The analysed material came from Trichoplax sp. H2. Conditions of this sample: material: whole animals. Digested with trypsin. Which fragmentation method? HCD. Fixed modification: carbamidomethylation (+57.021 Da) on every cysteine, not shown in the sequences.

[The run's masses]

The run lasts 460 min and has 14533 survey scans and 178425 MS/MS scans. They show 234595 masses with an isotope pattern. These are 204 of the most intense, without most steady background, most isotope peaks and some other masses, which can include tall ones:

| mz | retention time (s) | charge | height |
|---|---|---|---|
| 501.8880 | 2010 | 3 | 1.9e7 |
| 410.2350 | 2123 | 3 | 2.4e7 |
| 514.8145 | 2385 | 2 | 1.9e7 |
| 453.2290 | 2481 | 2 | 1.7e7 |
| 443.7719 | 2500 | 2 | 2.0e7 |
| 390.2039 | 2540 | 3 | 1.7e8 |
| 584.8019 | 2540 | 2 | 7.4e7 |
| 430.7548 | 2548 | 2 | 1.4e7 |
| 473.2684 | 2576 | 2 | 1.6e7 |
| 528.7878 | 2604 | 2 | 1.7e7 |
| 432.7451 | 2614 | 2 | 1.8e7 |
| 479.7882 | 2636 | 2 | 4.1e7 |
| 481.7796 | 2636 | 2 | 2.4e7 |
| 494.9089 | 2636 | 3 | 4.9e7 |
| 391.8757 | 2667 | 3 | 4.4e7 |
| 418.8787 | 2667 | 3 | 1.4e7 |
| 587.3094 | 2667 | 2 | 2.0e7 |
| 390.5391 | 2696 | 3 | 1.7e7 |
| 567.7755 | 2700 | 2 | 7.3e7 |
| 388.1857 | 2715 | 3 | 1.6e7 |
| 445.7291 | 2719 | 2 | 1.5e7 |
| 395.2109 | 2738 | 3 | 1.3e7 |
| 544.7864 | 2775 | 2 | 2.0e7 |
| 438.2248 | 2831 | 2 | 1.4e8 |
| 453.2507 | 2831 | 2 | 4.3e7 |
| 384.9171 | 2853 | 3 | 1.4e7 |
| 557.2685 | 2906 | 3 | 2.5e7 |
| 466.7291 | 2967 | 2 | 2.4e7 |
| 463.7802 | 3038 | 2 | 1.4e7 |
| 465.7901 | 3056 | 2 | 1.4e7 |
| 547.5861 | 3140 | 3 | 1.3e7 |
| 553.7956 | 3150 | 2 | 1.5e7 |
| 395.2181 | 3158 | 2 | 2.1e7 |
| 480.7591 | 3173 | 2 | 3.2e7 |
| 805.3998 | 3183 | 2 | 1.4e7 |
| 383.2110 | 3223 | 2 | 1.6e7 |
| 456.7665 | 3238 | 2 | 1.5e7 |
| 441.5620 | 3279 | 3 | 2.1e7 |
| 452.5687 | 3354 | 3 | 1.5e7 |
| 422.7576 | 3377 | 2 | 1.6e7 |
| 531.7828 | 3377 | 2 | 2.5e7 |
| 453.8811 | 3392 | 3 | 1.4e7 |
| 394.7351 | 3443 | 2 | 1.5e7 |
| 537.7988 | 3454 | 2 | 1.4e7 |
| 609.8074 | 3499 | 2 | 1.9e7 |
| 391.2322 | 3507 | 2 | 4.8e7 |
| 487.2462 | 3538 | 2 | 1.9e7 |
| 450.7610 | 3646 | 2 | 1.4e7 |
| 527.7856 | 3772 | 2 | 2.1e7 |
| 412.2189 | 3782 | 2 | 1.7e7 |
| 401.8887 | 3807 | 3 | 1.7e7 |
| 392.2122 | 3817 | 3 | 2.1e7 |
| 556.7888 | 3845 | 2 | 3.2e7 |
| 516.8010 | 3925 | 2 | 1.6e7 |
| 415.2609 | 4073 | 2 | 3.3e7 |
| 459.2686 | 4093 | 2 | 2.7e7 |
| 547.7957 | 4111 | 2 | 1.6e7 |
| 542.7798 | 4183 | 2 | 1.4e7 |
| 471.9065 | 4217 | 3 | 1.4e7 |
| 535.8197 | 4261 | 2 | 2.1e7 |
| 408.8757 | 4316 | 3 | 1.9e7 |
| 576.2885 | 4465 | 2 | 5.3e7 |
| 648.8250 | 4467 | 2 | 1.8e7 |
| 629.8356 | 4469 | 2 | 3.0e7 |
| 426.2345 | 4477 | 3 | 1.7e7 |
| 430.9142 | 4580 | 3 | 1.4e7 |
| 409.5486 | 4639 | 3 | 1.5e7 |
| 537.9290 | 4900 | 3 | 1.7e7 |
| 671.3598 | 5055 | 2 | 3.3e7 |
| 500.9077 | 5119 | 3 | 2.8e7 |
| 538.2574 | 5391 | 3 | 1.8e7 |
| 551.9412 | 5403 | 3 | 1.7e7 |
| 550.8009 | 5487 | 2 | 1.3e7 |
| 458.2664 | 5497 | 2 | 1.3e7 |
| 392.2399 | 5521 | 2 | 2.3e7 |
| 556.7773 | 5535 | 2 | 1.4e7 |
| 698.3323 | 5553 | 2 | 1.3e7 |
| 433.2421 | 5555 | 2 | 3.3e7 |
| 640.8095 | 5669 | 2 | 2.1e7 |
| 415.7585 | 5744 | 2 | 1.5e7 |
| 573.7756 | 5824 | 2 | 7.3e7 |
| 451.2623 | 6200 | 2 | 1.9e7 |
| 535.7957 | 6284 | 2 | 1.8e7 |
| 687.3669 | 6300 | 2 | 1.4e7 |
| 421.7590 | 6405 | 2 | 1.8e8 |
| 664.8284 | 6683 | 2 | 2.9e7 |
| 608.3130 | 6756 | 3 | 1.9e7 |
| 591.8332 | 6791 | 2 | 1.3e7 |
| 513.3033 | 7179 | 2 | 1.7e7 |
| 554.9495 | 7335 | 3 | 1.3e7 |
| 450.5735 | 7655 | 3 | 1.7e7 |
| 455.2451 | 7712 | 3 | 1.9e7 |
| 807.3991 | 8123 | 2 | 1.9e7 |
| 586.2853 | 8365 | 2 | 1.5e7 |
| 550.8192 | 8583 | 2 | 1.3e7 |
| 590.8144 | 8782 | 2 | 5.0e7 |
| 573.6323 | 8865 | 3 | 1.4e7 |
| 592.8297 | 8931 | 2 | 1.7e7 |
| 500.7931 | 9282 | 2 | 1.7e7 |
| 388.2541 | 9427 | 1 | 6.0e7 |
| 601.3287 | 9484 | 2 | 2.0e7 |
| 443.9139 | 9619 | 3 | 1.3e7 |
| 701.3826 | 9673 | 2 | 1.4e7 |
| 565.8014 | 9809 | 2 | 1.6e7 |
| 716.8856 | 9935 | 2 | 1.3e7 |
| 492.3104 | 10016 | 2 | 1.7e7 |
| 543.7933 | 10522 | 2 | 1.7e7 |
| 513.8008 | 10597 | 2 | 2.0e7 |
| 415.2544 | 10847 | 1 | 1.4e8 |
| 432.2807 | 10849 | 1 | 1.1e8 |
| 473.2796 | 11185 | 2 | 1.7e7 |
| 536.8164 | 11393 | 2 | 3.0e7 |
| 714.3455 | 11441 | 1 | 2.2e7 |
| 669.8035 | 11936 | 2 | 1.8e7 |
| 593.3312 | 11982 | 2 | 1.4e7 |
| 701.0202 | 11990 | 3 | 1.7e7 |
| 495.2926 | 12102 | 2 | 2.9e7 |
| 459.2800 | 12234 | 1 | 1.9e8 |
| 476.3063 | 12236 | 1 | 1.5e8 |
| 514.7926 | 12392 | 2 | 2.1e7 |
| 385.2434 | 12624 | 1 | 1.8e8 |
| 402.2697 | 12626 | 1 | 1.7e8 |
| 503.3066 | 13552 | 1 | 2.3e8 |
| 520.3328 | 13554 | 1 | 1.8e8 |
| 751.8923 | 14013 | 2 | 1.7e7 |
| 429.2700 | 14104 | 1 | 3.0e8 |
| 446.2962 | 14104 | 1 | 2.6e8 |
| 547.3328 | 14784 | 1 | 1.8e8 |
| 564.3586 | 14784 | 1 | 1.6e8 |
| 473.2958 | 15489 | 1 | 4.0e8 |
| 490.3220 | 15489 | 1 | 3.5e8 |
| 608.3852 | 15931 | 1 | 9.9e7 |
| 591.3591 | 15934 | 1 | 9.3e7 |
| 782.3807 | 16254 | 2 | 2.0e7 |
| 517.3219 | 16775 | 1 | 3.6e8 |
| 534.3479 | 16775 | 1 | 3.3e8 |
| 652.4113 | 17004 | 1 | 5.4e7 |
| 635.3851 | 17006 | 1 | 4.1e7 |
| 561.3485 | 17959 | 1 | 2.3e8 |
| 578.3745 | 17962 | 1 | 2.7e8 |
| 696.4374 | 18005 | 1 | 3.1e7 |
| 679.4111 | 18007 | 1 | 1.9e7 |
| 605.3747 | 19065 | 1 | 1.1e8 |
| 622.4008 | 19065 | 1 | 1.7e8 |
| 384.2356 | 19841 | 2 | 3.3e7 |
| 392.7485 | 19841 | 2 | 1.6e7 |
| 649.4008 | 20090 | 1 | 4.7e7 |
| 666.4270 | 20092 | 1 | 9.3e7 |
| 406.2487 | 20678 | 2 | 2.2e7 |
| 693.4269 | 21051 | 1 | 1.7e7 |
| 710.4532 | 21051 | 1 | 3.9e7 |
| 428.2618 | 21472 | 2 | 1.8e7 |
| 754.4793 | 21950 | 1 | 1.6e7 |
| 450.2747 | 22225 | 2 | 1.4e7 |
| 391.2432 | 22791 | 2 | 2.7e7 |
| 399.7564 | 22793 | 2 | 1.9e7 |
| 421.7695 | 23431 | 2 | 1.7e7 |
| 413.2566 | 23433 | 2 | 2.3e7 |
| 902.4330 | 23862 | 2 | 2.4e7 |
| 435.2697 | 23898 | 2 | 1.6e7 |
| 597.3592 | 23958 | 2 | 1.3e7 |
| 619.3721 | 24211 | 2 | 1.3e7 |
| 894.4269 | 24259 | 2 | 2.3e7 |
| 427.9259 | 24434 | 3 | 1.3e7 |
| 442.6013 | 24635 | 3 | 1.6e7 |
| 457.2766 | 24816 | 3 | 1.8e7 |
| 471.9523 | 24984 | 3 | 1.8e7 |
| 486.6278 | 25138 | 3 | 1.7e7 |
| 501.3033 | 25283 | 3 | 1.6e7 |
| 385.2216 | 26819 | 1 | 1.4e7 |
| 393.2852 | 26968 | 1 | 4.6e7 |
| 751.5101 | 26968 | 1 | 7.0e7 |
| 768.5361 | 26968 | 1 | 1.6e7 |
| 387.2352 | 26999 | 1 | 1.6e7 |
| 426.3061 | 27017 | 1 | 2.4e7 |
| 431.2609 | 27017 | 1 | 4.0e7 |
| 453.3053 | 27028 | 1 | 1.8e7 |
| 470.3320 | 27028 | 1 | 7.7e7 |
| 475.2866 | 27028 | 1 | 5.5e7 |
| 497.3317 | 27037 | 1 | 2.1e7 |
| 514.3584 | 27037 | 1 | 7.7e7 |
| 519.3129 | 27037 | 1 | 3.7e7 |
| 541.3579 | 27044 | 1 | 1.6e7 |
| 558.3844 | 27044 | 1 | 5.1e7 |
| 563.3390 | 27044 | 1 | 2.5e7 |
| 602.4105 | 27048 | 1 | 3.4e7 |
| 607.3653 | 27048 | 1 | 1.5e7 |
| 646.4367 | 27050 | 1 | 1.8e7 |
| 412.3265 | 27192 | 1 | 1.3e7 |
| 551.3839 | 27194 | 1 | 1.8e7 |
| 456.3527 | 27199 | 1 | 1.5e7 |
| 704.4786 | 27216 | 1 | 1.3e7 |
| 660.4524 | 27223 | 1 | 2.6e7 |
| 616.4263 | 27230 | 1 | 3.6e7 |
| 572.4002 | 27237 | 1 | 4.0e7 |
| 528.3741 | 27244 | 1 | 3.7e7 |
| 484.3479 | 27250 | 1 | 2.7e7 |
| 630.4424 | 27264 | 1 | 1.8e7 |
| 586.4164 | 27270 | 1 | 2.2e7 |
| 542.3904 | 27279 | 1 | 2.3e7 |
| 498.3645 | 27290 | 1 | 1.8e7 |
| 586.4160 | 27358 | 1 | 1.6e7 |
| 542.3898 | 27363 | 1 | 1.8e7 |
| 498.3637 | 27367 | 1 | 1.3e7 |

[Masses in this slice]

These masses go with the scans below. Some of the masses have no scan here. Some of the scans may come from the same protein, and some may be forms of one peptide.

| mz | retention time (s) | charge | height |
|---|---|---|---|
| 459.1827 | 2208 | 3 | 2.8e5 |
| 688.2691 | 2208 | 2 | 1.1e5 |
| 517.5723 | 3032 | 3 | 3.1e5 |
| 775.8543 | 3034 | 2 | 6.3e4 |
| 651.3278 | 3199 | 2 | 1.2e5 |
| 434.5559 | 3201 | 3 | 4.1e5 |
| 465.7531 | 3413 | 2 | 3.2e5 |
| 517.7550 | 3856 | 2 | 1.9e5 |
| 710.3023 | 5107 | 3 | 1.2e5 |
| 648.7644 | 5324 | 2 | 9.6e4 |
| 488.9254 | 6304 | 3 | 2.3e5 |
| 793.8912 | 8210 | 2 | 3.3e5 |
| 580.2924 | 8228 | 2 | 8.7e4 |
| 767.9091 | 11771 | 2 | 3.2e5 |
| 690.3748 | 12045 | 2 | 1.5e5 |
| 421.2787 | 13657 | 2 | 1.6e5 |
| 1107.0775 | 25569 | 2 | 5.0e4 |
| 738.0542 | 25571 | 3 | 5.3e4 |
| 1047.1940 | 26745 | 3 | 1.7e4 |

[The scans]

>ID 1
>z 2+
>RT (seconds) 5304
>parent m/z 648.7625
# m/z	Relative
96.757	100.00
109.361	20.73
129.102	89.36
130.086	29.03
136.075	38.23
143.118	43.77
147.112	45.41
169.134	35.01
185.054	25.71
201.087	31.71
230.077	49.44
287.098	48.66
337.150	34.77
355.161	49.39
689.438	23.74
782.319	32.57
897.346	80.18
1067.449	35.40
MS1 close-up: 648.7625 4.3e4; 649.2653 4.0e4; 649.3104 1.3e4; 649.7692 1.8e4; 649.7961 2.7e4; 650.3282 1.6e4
Peak assignments: 147.112 = y(1), 782.319 = y(6), 897.346 = y(7), 1067.449 = y(9), 230.077 = b(2), 287.098 = b(3), 129.102 = y(1)-18, 130.086 = y(1)-17
Peptide matches:
1. DNGLDCDCSIK | confident, 99%

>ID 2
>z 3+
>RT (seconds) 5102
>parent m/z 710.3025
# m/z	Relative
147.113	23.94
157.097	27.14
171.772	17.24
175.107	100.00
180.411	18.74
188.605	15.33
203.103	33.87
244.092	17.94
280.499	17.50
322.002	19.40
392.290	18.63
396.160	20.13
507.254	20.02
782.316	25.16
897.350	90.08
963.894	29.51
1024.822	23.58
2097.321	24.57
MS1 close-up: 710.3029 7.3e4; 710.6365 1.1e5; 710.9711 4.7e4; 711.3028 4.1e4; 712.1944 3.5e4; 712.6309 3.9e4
Relative to scan 1, this peptide measures about 832.38 Da heavier. Recurring here: that scan's y(1), y(6) and y(7).
Peak assignments: 147.113 = y(1), 507.254 = y(4), 782.316 = y(6), 897.350 = y(7), 963.894 = y(16)^2, 203.103 = b(2), 175.107 = a(2), 244.092 = int. DQ
Peptide matches:
1. TTDQCVKDNGLDCDCSIK | fairly confident, 90%

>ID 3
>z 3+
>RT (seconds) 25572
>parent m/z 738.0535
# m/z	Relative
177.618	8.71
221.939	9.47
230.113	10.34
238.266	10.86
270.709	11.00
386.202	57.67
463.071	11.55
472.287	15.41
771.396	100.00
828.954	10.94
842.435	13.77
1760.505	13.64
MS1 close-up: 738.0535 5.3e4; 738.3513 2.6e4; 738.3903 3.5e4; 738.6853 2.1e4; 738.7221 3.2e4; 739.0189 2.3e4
Peak assignments: 472.287 = y(4), 771.396 = y(7), 386.202 = y(7)^2, 842.435 = y(8)
Peptide matches:
1. SDPDLLQLILDFAPSDSPLR | tentative, 60%

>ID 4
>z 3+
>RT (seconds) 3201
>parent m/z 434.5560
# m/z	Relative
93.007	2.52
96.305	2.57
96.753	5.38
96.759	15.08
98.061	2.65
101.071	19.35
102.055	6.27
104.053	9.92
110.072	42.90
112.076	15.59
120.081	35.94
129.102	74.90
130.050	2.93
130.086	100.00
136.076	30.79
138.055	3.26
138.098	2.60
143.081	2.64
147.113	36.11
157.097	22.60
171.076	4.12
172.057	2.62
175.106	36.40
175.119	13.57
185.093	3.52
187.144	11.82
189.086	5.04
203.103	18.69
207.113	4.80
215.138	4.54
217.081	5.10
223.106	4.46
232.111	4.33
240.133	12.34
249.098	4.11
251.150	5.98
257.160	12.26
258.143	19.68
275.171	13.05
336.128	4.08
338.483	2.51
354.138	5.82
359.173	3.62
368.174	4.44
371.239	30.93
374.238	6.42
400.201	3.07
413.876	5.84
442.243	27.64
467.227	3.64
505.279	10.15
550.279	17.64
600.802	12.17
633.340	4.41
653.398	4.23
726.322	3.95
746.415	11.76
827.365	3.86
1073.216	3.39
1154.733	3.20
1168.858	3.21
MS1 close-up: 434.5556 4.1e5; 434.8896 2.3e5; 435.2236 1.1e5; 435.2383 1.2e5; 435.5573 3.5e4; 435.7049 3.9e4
Peak assignments: 147.113 = y(1), 275.171 = y(2), 374.238 = y(3), 505.279 = y(4), 633.340 = y(5), 746.415 = y(6), 442.243 = y(7)^2, 550.279 = y(9)^2, 600.802 = y(10)^2, 203.103 = b(2), 129.102 = y(1)-18, 130.086 = y(1)-17, 257.160 = y(2)-18, 258.143 = y(2)-17, 185.093 = b(2)-18, 175.106 = a(2), 171.076 = int. TS-18, 189.086 = int. TS, 217.081 = int. SE, 251.150 = int. HL, 336.128 = int. SEH-18, 354.138 = int. SEH, 359.173 = int. QMV, 467.227 = int. SEHL, 101.071 = immonium Q, 102.055 = immonium E, 104.053 = immonium M, 110.072 = immonium H
Peptide matches:
1. TTSEHLQMVQK | confident, 99%

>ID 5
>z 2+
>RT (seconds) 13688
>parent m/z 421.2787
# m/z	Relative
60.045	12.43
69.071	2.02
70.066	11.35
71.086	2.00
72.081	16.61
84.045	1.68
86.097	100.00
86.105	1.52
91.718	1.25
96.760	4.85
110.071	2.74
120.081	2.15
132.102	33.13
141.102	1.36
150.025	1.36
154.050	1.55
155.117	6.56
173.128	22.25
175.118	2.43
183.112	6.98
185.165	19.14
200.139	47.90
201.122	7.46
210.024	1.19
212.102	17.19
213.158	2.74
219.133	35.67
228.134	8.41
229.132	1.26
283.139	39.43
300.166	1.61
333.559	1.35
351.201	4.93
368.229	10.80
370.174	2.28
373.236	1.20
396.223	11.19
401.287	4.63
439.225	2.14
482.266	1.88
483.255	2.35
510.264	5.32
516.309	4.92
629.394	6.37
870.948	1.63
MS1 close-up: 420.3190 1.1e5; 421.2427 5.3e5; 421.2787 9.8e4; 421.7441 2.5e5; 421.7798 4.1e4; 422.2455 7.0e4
Peak assignments: 175.118 = y(1), 401.287 = y(3), 516.309 = y(4), 629.394 = y(5), 213.158 = b(2), 185.165 = a(2), 72.081 = immonium V, 86.097 = immonium L/I
Peptide matches:
1. VILDILR | fairly confident, 90%

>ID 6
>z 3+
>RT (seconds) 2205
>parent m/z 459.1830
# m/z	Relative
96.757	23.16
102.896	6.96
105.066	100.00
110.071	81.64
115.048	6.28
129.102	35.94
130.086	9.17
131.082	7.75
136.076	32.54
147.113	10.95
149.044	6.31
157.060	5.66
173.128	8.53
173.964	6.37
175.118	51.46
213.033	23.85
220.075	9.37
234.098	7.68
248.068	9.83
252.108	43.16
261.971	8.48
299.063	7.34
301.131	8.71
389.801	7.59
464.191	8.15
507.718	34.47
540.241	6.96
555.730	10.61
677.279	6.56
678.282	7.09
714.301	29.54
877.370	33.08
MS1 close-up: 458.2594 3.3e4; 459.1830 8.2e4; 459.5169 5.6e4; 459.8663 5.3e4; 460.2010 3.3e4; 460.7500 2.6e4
Peak assignments: 175.118 = y(1), 540.241 = y(4), 714.301 = y(6), 877.370 = y(7), 507.718 = y(8)^2, 248.068 = b(2), 555.730 = y(10)-18^2, 220.075 = a(2), 115.048 = int. GG, 252.108 = int. GGH, 301.131 = int. HY, 110.071 = immonium H, 136.076 = immonium Y
Peptide matches:
1. SCGGHYSSSYDR | confident, 99%

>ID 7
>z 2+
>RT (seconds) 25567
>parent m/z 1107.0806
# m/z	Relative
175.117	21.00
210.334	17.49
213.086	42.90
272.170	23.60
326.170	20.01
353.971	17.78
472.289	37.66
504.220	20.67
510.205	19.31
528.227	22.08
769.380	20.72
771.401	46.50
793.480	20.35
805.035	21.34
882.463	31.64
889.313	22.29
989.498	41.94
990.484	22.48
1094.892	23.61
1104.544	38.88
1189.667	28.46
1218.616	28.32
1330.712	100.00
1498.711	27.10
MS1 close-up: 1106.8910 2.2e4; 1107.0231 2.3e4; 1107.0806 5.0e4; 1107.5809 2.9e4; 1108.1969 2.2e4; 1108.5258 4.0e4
Peak assignments: 175.117 = y(1), 472.289 = y(4), 771.401 = y(7), 989.498 = y(9), 1104.544 = y(10), 1330.712 = y(12), 528.227 = b(5), 769.380 = b(7), 882.463 = b(8), 213.086 = int. DP, 326.170 = int. PDL
Peptide matches:
1. SDPDLLQLILDFAPSDSPLR as its M+1 isotope | fairly confident, 90%

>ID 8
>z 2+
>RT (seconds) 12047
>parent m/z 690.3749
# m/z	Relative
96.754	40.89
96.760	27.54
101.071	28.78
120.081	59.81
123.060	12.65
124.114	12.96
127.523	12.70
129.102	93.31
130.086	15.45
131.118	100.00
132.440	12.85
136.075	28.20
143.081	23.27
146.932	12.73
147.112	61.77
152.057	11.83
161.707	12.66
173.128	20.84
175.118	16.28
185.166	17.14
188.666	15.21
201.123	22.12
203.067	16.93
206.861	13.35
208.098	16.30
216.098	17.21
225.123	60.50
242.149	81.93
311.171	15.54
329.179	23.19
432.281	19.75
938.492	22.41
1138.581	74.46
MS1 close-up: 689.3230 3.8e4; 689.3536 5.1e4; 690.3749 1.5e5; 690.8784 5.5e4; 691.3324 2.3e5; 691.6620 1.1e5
Peak assignments: 147.112 = y(1), 432.281 = y(4), 938.492 = y(8), 1138.581 = y(10), 242.149 = b(2), 329.179 = b(3), 129.102 = y(1)-18, 130.086 = y(1)-17, 201.123 = y(2)-17, 225.123 = b(2)-17, 311.171 = b(3)-18, 216.098 = int. QS, 101.071 = immonium Q, 136.075 = immonium Y
Peptide matches:
1. LQSLYDEVTIAK | fairly confident, 90%

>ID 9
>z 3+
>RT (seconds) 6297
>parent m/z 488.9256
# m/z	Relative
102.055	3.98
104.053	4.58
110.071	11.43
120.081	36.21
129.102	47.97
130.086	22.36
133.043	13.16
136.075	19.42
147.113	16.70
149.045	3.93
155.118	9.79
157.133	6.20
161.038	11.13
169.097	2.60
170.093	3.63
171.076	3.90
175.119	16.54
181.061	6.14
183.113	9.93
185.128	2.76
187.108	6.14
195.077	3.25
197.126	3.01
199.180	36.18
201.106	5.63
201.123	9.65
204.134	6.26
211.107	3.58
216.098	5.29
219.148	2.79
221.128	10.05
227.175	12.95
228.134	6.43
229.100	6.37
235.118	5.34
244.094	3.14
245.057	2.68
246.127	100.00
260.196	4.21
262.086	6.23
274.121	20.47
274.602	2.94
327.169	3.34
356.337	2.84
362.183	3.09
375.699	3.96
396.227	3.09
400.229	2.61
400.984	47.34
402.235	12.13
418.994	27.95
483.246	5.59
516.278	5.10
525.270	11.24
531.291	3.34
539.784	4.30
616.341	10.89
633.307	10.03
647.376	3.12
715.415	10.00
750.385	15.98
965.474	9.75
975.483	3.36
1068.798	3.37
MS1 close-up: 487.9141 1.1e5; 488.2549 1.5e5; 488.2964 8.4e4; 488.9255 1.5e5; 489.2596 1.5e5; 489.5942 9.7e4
Peak assignments: 147.113 = y(1), 204.134 = y(2), 402.235 = y(4), 516.278 = y(5), 327.169 = y(6)^2, 750.385 = y(7), 375.699 = y(7)^2, 965.474 = y(9), 483.246 = y(9)^2, 539.784 = y(10)^2, 274.121 = b(2), 129.102 = y(1)-18, 130.086 = y(1)-17, 187.108 = y(2)-17, 133.043 = a(1), 246.127 = a(2), 110.071 = immonium H
Peptide matches:
1. CIIINTPHNPTGK | leaning, 70%
2. CILLNTPHNPTGK | doubtful, 30%
Mass alone cannot separate the I and L versions.

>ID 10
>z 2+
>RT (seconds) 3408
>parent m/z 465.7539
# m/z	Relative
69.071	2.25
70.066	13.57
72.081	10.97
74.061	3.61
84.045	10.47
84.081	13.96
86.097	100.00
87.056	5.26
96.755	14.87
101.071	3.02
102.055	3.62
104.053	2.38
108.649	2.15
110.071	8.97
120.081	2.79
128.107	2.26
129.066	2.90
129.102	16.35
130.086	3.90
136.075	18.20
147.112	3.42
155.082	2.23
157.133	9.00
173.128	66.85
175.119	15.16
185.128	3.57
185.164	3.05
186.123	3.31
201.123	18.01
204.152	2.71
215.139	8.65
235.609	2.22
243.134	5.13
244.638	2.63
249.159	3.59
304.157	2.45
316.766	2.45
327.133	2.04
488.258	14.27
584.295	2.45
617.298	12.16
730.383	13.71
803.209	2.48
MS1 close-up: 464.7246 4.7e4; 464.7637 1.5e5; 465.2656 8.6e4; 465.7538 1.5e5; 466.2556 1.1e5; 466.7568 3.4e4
Peak assignments: 175.119 = y(1), 488.258 = y(4), 617.298 = y(5), 730.383 = y(6), 201.123 = b(2), 173.128 = a(2), 215.139 = int. IE-28, 243.134 = int. IE, 84.045 = immonium E-18, 86.097 = immonium L/I, 87.056 = immonium N, 101.071 = immonium Q, 102.055 = immonium E
Peptide matches:
1. SIIEAQNR | fairly confident, 95%

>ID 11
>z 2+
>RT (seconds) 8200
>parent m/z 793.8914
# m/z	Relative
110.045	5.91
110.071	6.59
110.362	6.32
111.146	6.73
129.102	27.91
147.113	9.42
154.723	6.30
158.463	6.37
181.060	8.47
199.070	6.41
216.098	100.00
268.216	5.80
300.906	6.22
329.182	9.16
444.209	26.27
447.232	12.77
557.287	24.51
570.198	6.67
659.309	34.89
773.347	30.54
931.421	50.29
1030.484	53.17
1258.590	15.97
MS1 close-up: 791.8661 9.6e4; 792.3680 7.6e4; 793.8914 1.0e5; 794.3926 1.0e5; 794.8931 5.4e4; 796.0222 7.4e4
Peak assignments: 447.232 = y(4), 659.309 = y(6), 773.347 = y(7), 931.421 = y(9), 1030.484 = y(10), 1258.590 = y(12), 216.098 = b(2), 329.182 = b(3), 444.209 = b(4), 557.287 = b(5), 199.070 = b(2)-17
Peptide matches:
1. SQIDIVSANPDNASR | confident, 99%

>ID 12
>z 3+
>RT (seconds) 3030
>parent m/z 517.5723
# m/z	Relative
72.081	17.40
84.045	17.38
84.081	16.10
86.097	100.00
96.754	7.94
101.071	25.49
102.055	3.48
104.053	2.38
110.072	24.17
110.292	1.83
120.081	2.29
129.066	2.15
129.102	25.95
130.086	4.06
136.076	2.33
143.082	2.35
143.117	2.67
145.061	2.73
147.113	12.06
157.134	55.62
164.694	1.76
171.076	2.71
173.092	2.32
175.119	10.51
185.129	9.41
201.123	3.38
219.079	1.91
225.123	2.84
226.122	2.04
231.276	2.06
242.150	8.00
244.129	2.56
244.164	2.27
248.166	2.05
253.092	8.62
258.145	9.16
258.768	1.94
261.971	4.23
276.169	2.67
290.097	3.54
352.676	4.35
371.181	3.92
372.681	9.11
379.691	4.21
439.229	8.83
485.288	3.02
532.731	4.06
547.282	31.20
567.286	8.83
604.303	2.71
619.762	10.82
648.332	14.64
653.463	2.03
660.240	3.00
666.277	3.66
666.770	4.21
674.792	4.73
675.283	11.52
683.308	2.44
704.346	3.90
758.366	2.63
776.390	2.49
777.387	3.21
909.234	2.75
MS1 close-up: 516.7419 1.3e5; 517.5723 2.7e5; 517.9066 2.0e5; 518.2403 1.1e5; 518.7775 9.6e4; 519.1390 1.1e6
Peak assignments: 175.119 = y(1), 276.169 = y(2), 439.229 = y(3), 567.286 = y(4), 704.346 = y(5), 352.676 = y(5)^2, 532.731 = y(8)^2, 619.762 = y(10)^2, 185.129 = b(2), 674.792 = y(11)-18^2, 675.283 = y(11)-17^2, 157.134 = a(2), 242.150 = int. IQ, 290.097 = int. SSD, 84.045 = immonium Q-17, 86.097 = immonium L/I, 101.071 = immonium Q, 104.053 = immonium M, 110.072 = immonium H, 136.076 = immonium Y
Peptide matches:
1. AIQSSDMNHQYTR | confident, 99%

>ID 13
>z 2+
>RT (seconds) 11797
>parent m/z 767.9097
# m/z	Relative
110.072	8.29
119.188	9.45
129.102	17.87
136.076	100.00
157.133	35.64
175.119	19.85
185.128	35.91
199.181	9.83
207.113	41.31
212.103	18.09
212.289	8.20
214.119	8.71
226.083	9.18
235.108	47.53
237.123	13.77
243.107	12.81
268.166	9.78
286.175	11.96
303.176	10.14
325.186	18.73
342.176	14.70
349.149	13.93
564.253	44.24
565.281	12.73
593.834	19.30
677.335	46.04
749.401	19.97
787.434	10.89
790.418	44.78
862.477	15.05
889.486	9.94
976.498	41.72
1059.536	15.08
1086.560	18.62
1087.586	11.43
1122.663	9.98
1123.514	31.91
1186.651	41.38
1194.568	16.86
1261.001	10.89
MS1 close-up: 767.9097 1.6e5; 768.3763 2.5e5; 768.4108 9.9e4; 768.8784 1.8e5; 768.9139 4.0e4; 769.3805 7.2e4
Peak assignments: 565.281 = y(5), 749.401 = y(7), 862.477 = y(8), 1186.651 = y(11), 593.834 = y(11)^2, 235.108 = b(2), 349.149 = b(3), 129.102 = y(1)-18, 207.113 = a(2), 268.166 = int. AIT-18, 286.175 = int. AIT, 325.186 = int. PNL, 136.076 = immonium Y
Peptide matches:
1. YANPNLIAITTESK | fairly confident, 90%
Apparently also in the isolation window: VNQAM[Oxidation]WLLCTGAR/2 at m/z 768.37, with 175.119 = y(1), 214.119 = b(2), 303.176 = y(3), 342.176 = b(3), 564.253 = y(5), 677.335 = y(6), 790.418 = y(7), 976.498 = y(8), 1194.568 = y(10)

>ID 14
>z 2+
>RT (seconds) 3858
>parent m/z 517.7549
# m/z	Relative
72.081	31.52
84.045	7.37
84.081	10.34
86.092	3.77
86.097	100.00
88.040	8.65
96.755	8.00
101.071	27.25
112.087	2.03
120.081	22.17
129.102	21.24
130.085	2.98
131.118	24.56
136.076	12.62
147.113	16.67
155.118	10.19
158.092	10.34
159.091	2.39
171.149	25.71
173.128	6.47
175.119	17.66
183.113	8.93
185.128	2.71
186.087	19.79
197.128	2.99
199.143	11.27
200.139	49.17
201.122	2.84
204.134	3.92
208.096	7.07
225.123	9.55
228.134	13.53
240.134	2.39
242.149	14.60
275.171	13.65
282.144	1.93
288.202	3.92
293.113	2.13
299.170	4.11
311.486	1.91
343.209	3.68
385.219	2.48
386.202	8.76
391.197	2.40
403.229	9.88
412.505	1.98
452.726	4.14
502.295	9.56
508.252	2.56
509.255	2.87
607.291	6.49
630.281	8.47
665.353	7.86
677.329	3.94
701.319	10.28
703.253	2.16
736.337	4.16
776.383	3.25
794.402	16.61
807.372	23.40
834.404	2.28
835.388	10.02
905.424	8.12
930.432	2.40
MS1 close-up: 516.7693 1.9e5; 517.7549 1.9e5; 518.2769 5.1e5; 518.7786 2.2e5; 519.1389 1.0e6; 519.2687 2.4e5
Peak assignments: 175.119 = y(1), 607.291 = y(5), 736.337 = y(6), 807.372 = y(7), 228.134 = b(2), 299.170 = b(3), 158.092 = y(1)-17, 282.144 = b(3)-17, 200.139 = a(2), 84.045 = immonium E-18, 86.097 = immonium L/I, 112.087 = immonium R-17, 120.081 = immonium F
Peptide matches:
1. NIAEGNNFR | tentative, 60%
Apparently also in the isolation window: LQEYVQAGK/2 at m/z 518.28, with 147.113 = y(1), 204.134 = y(2), 242.149 = b(2), 275.171 = y(3), 403.229 = y(4), 502.295 = y(5), 794.402 = y(7)

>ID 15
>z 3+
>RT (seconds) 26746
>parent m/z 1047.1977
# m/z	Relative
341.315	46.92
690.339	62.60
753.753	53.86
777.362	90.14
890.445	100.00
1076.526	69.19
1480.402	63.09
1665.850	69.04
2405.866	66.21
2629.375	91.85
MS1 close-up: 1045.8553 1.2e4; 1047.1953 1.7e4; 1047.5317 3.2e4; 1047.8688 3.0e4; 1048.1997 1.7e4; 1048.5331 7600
Peak assignments: 690.339 = y(6), 777.362 = y(7), 890.445 = y(8), 1076.526 = y(9)
Peptide matches:
1. SLNTLDIFLIVYEEDLNAWLSEEDGLK | tentative, 60%

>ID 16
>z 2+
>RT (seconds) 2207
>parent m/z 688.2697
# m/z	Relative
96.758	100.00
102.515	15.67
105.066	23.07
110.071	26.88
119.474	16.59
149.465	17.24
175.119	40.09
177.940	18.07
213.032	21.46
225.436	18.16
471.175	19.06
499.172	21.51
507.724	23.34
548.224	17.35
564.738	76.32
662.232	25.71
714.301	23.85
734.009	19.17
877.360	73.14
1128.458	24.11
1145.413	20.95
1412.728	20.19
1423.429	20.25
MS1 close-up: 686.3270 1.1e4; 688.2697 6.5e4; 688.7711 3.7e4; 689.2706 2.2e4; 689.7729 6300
The same neutral mass as scan 6, in a different charge state and at about the same time. The peaks in common include that scan's y(1), y(6), y(7) and y(8)^2.
Peak assignments: 175.119 = y(1), 714.301 = y(6), 877.360 = y(7), 507.724 = y(8)^2, 1128.458 = y(10), 564.738 = y(10)^2, 499.172 = b(5), 662.232 = b(6), 471.175 = a(5), 110.071 = immonium H
Peptide matches:
1. SCGGHYSSSYDR | fairly confident, 90%

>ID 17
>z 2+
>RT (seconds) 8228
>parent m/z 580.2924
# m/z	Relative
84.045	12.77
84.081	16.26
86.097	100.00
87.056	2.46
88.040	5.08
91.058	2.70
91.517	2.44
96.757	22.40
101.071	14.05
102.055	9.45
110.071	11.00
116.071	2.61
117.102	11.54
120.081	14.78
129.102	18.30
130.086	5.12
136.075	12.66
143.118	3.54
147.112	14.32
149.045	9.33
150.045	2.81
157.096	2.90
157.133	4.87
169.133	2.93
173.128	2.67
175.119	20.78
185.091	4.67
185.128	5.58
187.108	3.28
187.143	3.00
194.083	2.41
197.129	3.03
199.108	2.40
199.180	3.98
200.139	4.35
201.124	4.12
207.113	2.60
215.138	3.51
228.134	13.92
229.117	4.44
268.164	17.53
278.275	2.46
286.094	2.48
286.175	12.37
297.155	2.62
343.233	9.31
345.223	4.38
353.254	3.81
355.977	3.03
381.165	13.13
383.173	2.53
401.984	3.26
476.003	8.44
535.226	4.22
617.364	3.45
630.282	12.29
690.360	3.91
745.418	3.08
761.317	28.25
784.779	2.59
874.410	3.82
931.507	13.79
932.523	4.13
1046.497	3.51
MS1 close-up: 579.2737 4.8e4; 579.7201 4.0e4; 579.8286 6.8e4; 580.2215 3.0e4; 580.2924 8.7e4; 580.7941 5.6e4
Peak assignments: 175.119 = y(1), 535.226 = y(4), 761.317 = y(6), 381.165 = y(6)^2, 874.410 = y(7), 1046.497 = y(9), 185.128 = b(2), 286.175 = b(3), 268.164 = b(3)-18, 157.133 = a(2), 84.045 = immonium E-18, 86.097 = immonium L/I, 87.056 = immonium N, 88.040 = immonium D, 102.055 = immonium E
Peptide matches:
1. IATLPEMNDR | confident, 99%

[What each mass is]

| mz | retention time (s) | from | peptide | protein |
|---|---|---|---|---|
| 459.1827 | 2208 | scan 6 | SCGGHYSSSYDR | Ion transport domain-containing protein (B3RNF3) |
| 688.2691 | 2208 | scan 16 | SCGGHYSSSYDR | Ion transport domain-containing protein (B3RNF3) |
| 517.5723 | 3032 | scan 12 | AIQSSDMNHQYTR | a variant or close relative of Aminotransferase class I/classII large domain-containing protein (B3S3U1) |
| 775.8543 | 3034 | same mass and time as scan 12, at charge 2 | AIQSSDMNHQYTR | a variant or close relative of Aminotransferase class I/classII large domain-containing protein (B3S3U1) |
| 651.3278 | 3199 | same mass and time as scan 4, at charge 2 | TTSEHLQMVQK | GOLD domain-containing protein (B3RLR4) |
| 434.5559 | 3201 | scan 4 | TTSEHLQMVQK | GOLD domain-containing protein (B3RLR4) |
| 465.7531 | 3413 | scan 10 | SIIEAQNR | Ion transport domain-containing protein (B3RNF3) |
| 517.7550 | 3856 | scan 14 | NIAEGNNFR (uncertain) | GOLD domain-containing protein (B3RLR4), if the peptide is right |
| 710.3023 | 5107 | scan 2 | TTDQCVKDNGLDCDCSIK | Ion transport domain-containing protein (B3RNF3) |
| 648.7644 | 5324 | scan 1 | DNGLDCDCSIK | Ion transport domain-containing protein (B3RNF3) |
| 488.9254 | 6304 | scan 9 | CIIINTPHNPTGK (I or L uncertain) | Aminotransferase class I/classII large domain-containing protein (B3S3U1) |
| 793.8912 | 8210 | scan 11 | SQIDIVSANPDNASR | Ion transport domain-containing protein (B3RNF3) |
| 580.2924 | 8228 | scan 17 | IATLPEMNDR | Aminotransferase class I/classII large domain-containing protein (B3S3U1) |
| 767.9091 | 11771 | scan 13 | YANPNLIAITTESK | ER membrane protein complex subunit 1 (B3S0A1) |
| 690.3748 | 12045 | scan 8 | LQSLYDEVTIAK | ER membrane protein complex subunit 1 (B3S0A1) |
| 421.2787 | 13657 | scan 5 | VILDILR | Ion transport domain-containing protein (B3RNF3) |
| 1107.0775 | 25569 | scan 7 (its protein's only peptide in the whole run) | SDPDLLQLILDFAPSDSPLR as its M+1 isotope | APAF-1 helical domain-containing protein (B3SCD5) (rests on one peptide) |
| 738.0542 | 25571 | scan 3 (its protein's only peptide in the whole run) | SDPDLLQLILDFAPSDSPLR (uncertain) | APAF-1 helical domain-containing protein (B3SCD5), if the peptide is right (rests on one peptide) |
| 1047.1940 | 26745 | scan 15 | SLNTLDIFLIVYEEDLNAWLSEEDGLK (uncertain) | Ion transport domain-containing protein (B3RNF3), if the peptide is right |

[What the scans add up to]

- Scans 1, 2, 5, 6, 10, 11 and 16: 6 peptides of Ion transport domain-containing protein (TRIADDRAFT_53145, B3RNF3, Trichoplax adhaerens). These scans cover residues 103-109, 469-498, 567-574 and 704-718 of its 743 residues. Scan 15 may belong here too.
- Scans 8 and 13: 2 peptides of ER membrane protein complex subunit 1 (TRIADDRAFT_37902, B3S0A1, Trichoplax adhaerens). These scans cover residues 58-69 and 332-345 of its 587 residues.
- Scans 9, 12 and 17: 3 peptides of Aminotransferase class I/classII large domain-containing protein (TRIADDRAFT_28708, B3S3U1, Trichoplax adhaerens) or of its close relatives.